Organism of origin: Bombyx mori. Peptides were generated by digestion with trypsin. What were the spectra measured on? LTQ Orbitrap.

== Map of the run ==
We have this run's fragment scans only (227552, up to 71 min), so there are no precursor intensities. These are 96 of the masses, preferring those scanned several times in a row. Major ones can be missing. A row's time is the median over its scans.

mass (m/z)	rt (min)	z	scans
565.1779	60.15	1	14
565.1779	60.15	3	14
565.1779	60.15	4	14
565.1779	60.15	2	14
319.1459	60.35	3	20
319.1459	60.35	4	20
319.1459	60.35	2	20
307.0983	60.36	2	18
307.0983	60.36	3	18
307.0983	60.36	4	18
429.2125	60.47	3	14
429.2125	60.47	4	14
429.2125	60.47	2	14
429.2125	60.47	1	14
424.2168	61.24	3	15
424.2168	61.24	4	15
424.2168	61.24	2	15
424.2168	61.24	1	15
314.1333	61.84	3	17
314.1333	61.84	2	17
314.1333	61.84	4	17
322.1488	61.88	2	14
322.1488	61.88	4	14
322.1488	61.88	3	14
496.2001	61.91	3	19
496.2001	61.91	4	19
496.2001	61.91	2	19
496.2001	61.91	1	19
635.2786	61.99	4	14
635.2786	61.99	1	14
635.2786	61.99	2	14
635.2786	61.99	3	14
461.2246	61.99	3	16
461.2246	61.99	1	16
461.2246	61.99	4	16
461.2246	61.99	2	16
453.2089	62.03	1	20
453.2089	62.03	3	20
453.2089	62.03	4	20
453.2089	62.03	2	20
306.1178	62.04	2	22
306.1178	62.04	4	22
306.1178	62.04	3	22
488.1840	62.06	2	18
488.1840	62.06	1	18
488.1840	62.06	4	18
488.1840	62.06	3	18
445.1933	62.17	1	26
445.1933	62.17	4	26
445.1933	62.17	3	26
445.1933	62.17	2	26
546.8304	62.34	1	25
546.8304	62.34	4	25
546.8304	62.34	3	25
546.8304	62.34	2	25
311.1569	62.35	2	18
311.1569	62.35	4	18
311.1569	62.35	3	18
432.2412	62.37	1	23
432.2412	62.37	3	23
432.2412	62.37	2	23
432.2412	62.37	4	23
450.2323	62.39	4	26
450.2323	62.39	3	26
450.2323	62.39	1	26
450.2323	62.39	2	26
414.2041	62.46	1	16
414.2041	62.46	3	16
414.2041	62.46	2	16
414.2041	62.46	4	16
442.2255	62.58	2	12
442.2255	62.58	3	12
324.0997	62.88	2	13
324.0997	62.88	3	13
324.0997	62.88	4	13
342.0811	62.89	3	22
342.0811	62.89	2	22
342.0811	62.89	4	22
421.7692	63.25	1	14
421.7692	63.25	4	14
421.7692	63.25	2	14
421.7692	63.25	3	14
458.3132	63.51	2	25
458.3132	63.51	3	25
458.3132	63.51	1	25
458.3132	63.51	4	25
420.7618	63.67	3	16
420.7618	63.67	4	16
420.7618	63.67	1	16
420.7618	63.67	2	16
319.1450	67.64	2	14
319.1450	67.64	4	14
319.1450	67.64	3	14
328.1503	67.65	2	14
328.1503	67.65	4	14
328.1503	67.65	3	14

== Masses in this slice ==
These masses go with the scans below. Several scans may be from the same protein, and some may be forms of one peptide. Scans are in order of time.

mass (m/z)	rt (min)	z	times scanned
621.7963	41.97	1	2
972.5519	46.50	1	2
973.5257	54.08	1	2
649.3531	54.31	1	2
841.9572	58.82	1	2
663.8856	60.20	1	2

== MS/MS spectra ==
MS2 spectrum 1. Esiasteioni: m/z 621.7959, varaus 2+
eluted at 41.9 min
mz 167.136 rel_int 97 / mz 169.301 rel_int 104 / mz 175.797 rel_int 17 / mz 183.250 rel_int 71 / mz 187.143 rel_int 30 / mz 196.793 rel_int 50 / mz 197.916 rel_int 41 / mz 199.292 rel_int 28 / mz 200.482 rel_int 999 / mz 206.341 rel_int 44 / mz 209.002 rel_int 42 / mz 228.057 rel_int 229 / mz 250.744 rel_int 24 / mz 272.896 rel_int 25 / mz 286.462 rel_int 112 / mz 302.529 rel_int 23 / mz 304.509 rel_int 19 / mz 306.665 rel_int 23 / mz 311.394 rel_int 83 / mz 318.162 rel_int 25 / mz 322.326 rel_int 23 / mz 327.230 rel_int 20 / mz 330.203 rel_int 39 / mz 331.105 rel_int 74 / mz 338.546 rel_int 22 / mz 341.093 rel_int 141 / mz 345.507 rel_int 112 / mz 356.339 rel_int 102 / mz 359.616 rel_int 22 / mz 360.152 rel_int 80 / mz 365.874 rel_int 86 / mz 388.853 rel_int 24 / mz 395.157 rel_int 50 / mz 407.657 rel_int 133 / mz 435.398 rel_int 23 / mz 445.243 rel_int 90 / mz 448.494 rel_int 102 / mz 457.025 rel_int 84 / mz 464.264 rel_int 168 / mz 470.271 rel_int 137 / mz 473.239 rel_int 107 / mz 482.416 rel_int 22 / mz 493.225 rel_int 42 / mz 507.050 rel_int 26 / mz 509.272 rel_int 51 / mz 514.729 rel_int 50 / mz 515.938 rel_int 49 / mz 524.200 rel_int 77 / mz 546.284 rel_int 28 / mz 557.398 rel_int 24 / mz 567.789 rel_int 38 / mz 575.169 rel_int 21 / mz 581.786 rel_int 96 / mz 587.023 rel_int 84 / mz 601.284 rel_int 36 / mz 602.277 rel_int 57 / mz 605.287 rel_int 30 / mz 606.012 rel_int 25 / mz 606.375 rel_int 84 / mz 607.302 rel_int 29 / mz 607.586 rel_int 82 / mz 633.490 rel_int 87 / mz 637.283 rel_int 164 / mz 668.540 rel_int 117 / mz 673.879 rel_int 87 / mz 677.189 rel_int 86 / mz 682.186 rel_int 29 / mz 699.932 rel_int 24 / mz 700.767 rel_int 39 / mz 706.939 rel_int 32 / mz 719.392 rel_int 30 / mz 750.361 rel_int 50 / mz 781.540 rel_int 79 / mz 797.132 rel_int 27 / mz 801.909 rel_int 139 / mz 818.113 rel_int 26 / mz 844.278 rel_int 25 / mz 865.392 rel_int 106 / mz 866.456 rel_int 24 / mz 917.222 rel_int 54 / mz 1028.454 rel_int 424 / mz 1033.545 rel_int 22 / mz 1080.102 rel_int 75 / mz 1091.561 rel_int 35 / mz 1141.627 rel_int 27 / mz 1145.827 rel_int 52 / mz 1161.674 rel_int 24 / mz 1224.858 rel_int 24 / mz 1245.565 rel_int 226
Ion assignments:
187.143  a2
395.157  y3
493.225  b4
514.729  y8^2
524.200  y4
637.283  y5
719.392  b6
750.361  y6
865.392  y7
1028.454  y8
Potential peptides:
1. LTYDIIESC[+58.0055]K 90%
Source protein: ATP-dependent (S)-NAD(P)H-hydrate dehydratase (A0A8R1WHT8)

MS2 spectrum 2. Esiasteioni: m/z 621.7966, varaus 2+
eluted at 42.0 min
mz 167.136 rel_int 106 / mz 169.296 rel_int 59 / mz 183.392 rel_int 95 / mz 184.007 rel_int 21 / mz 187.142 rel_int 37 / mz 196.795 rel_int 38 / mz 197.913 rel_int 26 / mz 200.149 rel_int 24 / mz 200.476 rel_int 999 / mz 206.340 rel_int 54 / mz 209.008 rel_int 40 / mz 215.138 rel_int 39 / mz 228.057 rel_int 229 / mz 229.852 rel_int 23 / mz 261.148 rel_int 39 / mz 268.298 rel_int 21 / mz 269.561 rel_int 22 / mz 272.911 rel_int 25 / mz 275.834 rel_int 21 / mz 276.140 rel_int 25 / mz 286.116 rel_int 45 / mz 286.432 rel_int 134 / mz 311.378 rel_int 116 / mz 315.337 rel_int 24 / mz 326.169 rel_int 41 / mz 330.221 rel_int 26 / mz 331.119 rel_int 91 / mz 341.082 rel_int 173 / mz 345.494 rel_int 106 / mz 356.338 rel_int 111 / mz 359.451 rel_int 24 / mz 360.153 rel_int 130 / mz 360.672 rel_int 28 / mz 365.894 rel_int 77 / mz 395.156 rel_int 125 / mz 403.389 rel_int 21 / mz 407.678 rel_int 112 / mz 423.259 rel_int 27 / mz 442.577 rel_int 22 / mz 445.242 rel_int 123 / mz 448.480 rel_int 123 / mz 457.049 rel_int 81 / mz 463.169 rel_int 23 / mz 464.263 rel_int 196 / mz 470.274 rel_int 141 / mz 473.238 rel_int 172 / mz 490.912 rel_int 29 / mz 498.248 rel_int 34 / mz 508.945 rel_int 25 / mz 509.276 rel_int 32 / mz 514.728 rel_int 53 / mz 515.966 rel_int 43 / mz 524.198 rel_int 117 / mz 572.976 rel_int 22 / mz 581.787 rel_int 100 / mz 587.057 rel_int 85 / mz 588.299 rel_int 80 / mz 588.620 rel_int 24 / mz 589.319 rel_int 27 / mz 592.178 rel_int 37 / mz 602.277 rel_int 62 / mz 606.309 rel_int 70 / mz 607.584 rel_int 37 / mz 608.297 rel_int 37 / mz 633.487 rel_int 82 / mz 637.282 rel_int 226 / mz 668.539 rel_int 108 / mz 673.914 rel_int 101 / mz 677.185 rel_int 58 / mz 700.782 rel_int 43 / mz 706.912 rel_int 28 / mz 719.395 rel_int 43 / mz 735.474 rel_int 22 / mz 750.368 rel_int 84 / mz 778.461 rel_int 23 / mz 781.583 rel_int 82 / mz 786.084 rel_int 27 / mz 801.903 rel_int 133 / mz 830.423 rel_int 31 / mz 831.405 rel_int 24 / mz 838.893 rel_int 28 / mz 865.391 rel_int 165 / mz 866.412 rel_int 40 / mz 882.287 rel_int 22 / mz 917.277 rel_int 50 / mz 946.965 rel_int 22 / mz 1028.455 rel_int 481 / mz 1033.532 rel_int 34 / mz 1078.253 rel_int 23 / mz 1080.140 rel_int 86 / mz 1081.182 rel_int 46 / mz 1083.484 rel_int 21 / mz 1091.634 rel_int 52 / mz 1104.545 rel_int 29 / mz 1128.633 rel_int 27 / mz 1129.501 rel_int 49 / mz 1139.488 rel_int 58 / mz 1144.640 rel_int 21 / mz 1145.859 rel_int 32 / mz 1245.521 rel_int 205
Same precursor as scan 1 and at about the same time. The peaks in common include scan 1's b6, y3, y4, y5, y6, y7, y8 and y8^2.
Ion assignments:
187.142  a2
215.138  b2
395.156  y3
514.728  y8^2
524.198  y4
588.299  b5-H2O
606.309  b5
637.282  y5
719.395  b6
750.368  y6
830.423  b7-H2O
865.391  y7
1028.455  y8
1129.501  y9
Potential peptides:
1. LTYDIIESC[+58.0055]K 90%
Source protein: ATP-dependent (S)-NAD(P)H-hydrate dehydratase (A0A8R1WHT8)

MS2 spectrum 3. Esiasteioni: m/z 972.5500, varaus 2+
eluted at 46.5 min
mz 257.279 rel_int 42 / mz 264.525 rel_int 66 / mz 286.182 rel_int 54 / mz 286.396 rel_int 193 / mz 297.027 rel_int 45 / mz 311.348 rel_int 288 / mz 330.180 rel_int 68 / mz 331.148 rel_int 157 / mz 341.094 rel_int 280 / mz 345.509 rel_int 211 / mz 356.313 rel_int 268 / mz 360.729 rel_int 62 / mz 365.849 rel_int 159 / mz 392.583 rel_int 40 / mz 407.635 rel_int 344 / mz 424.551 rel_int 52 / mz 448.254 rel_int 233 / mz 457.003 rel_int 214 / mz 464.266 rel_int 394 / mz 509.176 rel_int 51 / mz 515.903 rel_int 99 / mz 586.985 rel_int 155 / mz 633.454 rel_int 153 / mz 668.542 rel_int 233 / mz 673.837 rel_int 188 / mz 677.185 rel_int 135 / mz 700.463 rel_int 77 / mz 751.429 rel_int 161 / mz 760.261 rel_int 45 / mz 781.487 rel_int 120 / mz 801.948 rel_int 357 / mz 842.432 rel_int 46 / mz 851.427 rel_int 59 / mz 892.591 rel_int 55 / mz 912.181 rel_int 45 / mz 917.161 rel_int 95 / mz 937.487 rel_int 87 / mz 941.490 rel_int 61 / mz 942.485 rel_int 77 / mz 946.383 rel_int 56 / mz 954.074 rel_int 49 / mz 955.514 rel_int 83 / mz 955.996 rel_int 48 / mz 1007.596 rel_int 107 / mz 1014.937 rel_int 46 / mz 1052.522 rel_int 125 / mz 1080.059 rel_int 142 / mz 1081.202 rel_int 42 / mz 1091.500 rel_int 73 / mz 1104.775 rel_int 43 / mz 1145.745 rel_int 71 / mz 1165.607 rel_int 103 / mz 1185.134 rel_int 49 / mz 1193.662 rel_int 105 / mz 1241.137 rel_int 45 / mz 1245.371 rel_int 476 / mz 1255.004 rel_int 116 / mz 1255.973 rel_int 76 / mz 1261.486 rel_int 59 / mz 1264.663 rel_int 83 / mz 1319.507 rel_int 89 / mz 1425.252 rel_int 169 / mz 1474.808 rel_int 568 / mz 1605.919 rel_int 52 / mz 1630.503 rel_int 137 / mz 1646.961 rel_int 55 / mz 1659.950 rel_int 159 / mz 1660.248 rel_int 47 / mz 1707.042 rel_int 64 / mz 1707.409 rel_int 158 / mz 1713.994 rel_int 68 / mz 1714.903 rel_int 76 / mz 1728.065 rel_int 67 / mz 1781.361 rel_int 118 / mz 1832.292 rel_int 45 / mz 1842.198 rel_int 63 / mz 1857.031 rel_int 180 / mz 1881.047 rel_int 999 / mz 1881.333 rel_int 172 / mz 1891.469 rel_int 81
Ion assignments:
751.429  y7
801.948  y15^2
892.591  b8
937.487  y9
1007.596  b9
1052.522  y10
1165.607  y11
1193.662  b11
1264.663  y12
1474.808  y14
1714.903  y16-NH3
Potential peptides:
1. VLEKPIVIDADGLYAISK 80%
Source protein: ATP-dependent (S)-NAD(P)H-hydrate dehydratase (A0A8R1WHT8), if the peptide is right

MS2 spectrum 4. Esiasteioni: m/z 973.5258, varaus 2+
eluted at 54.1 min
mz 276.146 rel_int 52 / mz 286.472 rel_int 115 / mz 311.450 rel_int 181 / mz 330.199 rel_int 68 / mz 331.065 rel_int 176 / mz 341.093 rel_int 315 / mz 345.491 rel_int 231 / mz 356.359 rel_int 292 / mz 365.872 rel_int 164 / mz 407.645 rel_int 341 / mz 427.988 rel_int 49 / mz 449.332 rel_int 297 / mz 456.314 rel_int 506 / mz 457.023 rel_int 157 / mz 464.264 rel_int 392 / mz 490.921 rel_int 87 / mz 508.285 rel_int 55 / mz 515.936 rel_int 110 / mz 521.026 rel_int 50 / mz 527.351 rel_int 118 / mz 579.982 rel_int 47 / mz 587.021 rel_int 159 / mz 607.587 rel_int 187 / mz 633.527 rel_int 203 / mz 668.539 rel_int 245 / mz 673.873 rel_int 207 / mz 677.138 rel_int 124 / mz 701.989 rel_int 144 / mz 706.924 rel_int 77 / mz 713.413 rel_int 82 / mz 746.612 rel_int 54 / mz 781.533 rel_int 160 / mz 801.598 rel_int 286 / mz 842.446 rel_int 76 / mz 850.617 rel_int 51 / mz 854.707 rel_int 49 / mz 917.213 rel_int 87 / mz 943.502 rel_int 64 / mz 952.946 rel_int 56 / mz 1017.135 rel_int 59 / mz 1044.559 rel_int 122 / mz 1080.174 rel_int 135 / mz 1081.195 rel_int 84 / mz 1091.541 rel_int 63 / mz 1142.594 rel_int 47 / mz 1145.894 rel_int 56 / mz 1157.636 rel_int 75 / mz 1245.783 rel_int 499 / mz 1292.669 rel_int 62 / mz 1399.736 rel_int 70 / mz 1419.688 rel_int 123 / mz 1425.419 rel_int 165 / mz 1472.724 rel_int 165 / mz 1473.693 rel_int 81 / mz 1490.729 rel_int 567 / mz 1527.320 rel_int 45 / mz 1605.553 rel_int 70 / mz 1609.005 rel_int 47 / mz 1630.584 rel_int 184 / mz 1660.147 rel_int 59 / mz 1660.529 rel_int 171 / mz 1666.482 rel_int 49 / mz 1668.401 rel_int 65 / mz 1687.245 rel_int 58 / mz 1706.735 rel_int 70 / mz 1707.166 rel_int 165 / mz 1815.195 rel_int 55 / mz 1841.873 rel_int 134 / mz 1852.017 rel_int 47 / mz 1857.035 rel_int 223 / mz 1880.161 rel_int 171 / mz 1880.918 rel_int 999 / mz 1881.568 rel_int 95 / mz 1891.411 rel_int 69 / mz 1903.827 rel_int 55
Ion assignments:
456.314  y4
527.351  y5
713.413  y7
943.502  y9
1044.559  y10
1157.636  y11
1419.688  b14
1472.724  b15-H2O
1490.729  b15
Potential peptides:
1. AGADIVYVITTEDAAPVIK 90%
Source protein: ATP-dependent (S)-NAD(P)H-hydrate dehydratase (A0A8R1WHT8)

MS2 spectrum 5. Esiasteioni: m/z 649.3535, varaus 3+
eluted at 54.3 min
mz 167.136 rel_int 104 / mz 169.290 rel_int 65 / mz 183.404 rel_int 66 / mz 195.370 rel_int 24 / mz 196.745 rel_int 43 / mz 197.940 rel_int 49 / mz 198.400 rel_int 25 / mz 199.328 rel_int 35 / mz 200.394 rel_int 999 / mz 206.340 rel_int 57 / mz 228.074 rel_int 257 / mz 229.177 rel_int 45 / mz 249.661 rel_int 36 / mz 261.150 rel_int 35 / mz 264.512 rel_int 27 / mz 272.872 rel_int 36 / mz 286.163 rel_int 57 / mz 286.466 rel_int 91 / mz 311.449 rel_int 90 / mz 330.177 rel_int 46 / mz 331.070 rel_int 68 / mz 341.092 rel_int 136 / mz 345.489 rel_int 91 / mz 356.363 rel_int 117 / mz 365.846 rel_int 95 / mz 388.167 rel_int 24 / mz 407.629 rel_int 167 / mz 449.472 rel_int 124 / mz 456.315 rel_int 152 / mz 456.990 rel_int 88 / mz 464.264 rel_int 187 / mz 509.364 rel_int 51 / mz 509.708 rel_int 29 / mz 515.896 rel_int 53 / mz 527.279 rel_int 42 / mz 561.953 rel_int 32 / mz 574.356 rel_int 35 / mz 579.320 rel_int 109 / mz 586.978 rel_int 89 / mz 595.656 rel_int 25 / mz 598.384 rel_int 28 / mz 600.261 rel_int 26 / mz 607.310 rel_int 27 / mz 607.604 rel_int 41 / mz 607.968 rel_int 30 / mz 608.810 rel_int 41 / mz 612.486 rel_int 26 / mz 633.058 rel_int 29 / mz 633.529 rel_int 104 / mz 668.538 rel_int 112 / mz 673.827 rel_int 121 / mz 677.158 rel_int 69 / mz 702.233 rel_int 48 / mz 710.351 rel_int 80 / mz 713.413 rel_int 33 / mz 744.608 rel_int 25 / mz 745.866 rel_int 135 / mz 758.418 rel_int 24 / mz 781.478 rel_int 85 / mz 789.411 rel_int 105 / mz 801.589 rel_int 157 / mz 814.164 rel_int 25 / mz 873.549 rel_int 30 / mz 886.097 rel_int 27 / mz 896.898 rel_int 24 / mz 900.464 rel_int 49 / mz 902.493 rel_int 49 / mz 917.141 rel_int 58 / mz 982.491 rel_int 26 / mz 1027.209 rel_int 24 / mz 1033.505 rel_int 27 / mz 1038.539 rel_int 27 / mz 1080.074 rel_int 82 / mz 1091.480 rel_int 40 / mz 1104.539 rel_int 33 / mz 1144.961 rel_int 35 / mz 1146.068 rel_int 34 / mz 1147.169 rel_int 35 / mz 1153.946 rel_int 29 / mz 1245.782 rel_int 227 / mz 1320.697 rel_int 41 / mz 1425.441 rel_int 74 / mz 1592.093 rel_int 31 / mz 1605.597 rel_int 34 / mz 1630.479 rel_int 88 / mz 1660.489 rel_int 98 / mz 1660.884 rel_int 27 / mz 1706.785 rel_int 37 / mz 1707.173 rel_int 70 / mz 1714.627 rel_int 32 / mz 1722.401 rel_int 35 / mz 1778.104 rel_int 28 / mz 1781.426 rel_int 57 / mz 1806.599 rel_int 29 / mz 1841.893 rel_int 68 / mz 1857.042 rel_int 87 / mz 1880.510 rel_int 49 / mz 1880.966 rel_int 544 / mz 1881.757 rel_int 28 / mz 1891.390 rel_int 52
Ion assignments:
456.315  y4
527.279  b6
579.320  y11^2
598.384  y6
713.413  y7
789.411  b8
902.493  b9
Potential peptides:
1. AGADIVYVITTEDAAPVIK 60%
Source protein: ATP-dependent (S)-NAD(P)H-hydrate dehydratase (A0A8R1WHT8), if the peptide is right

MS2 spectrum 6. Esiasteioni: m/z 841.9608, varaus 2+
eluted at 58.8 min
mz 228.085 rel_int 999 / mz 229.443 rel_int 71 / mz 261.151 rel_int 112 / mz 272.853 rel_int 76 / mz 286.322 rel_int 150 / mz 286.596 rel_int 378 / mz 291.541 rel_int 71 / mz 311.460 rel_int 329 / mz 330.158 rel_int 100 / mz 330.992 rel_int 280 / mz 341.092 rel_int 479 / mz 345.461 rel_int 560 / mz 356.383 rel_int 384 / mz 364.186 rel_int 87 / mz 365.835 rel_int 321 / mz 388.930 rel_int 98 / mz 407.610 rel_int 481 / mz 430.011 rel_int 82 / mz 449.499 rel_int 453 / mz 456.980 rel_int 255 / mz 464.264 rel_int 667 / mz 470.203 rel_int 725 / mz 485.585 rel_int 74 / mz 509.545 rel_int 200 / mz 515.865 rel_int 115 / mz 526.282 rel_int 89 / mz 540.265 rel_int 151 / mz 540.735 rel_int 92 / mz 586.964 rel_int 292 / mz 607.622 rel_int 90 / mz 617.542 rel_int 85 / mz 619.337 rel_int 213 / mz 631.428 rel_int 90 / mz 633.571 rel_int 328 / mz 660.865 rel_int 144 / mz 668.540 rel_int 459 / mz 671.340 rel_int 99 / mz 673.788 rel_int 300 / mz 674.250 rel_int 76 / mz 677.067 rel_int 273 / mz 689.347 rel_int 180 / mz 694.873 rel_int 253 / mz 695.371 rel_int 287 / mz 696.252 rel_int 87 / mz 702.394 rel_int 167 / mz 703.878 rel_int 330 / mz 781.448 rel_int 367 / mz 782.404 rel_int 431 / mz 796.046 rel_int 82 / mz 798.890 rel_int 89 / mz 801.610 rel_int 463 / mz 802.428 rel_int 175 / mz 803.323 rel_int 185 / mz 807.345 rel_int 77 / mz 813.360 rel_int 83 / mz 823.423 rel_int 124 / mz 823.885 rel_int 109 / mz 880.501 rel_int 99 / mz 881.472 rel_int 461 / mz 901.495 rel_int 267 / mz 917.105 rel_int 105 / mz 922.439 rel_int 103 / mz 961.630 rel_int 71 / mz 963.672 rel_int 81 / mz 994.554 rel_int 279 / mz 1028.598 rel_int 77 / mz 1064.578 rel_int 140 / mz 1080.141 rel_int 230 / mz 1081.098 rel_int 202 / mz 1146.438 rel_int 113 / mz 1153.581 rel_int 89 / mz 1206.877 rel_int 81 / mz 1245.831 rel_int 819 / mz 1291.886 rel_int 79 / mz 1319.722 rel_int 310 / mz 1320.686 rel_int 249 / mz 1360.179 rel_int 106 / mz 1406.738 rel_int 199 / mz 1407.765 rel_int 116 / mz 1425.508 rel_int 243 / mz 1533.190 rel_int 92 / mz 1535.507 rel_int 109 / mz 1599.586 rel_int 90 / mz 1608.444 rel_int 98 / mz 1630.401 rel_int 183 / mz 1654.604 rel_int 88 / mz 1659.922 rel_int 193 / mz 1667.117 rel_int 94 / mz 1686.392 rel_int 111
Ion assignments:
364.186  b3
619.337  y5
671.340  b6-H2O
689.347  b6
694.873  y12-H2O^2
695.371  y12-NH3^2
703.878  y12^2
782.404  y6
802.428  b7
881.472  y7
901.495  b8
994.554  y8
1319.722  y11
1406.738  y12
Potential peptides:
1. IYSPDLIVYPFLN[Deamidated]K 70%
Source protein: ATP-dependent (S)-NAD(P)H-hydrate dehydratase (A0A8R1WHT8), if the peptide is right

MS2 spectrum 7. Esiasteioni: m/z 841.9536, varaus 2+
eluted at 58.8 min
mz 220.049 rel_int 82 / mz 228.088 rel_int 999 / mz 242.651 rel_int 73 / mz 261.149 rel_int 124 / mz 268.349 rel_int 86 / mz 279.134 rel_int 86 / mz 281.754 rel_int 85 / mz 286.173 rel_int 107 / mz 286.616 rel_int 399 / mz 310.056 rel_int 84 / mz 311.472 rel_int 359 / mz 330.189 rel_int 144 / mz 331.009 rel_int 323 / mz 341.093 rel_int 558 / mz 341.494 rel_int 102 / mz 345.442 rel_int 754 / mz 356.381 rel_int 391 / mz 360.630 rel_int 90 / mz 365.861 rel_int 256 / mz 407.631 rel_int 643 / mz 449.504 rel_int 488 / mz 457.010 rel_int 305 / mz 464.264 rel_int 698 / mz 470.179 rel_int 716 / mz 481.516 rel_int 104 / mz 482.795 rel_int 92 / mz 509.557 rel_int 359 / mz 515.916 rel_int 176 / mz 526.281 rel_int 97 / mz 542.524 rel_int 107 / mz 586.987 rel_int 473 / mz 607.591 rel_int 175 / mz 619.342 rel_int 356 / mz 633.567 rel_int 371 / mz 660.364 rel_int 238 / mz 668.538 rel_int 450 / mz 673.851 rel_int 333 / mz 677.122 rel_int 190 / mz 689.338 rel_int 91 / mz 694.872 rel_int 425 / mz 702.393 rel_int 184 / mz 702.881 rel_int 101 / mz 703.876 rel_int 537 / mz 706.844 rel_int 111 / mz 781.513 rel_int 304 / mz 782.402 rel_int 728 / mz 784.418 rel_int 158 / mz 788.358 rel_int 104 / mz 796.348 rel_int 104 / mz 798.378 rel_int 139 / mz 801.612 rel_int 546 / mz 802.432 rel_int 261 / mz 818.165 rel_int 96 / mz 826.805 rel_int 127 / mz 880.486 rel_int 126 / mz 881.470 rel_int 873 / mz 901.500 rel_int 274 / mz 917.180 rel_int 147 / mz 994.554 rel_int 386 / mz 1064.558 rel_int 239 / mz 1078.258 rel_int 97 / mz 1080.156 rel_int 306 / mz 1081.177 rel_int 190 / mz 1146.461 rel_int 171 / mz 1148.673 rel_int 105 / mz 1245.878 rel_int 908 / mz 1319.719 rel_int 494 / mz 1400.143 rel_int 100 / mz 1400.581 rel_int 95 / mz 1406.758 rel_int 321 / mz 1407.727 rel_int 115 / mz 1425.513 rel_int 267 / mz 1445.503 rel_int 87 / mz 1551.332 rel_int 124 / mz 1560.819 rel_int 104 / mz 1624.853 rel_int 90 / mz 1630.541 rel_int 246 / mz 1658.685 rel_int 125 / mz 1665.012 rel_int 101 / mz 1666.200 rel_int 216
Ion assignments:
619.342  y5
660.364  y11^2
689.338  b6
694.872  y12-H2O^2
703.876  y12^2
782.402  y6
784.418  b7-H2O
802.432  b7
881.470  y7
901.500  b8
994.554  y8
1064.558  b9
1319.719  y11
1406.758  y12
Potential peptides:
1. IYSPDLIVYPFLN[Deamidated]K 60%
Source protein: ATP-dependent (S)-NAD(P)H-hydrate dehydratase (A0A8R1WHT8), if the peptide is right

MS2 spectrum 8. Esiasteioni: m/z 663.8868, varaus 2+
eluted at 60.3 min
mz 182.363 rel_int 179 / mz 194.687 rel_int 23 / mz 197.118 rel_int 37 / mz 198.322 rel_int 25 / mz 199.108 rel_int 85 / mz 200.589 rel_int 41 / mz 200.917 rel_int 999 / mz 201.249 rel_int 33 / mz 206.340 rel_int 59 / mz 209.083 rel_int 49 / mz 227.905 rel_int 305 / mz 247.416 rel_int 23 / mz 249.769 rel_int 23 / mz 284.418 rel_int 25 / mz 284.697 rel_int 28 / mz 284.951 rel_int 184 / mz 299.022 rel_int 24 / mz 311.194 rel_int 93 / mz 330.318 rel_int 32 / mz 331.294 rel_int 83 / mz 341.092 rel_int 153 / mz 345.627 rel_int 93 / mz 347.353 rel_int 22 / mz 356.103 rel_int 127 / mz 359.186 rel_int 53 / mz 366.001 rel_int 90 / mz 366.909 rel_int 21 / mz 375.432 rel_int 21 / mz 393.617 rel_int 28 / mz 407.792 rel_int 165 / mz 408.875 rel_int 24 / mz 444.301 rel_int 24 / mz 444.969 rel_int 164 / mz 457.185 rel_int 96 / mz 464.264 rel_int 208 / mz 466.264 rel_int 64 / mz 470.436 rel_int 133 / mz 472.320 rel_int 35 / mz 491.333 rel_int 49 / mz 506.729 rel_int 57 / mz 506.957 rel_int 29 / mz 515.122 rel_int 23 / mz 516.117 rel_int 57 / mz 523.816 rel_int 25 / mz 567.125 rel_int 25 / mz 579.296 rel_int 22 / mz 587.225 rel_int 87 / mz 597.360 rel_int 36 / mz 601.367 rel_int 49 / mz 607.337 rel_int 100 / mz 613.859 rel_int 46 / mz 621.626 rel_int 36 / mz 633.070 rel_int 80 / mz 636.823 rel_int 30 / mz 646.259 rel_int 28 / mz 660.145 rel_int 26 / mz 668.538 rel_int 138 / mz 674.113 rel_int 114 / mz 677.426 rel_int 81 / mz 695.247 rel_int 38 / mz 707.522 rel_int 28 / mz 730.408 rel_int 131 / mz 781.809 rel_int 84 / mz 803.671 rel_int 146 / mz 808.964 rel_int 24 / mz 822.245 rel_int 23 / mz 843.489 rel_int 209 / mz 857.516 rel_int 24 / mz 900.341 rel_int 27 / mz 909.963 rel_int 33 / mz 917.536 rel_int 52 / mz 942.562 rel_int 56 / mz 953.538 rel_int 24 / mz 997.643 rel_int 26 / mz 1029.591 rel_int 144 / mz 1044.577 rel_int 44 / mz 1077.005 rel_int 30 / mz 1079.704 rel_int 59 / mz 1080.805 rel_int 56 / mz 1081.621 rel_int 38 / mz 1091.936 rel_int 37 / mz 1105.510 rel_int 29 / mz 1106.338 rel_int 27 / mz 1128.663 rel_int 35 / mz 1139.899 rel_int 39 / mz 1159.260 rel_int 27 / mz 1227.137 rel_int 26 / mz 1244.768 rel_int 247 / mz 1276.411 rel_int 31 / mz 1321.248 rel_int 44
Ion assignments:
199.108  b2
466.264  b5-H2O
472.320  y4
597.360  b6
601.367  y5
730.408  y6
843.489  y7
942.562  y8
1029.591  y9
1081.621  b10
1128.663  y10
Potential peptides:
1. TPVSVLQ[Deamidated]ELLAR 90%
Source protein: DRBM domain-containing protein (100499495, A0A8R2C8X4)

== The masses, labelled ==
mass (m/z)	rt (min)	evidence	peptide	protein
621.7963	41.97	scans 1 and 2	LTYDIIESC[+58.0055]K	ATP-dependent (S)-NAD(P)H-hydrate dehydratase (A0A8R1WHT8)
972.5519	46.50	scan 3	VLEKPIVIDADGLYAISK (uncertain)	ATP-dependent (S)-NAD(P)H-hydrate dehydratase (A0A8R1WHT8), if the peptide is right
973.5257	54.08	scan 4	AGADIVYVITTEDAAPVIK	ATP-dependent (S)-NAD(P)H-hydrate dehydratase (A0A8R1WHT8)
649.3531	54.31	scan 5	AGADIVYVITTEDAAPVIK (uncertain)	ATP-dependent (S)-NAD(P)H-hydrate dehydratase (A0A8R1WHT8), if the peptide is right
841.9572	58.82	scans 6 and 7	IYSPDLIVYPFLN[Deamidated]K (uncertain)	ATP-dependent (S)-NAD(P)H-hydrate dehydratase (A0A8R1WHT8), if the peptide is right
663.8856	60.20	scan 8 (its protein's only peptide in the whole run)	TPVSVLQ[Deamidated]ELLAR	DRBM domain-containing protein (A0A8R2C8X4) (rests on one peptide)

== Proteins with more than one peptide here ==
- Scans 1, 2 and 4: 2 peptides of ATP-dependent (S)-NAD(P)H-hydrate dehydratase (A0A8R1WHT8). These scans cover residues 83-101 and 146-155 of its 327 residues. Scans 3, 5, 6 and 7 may belong here too.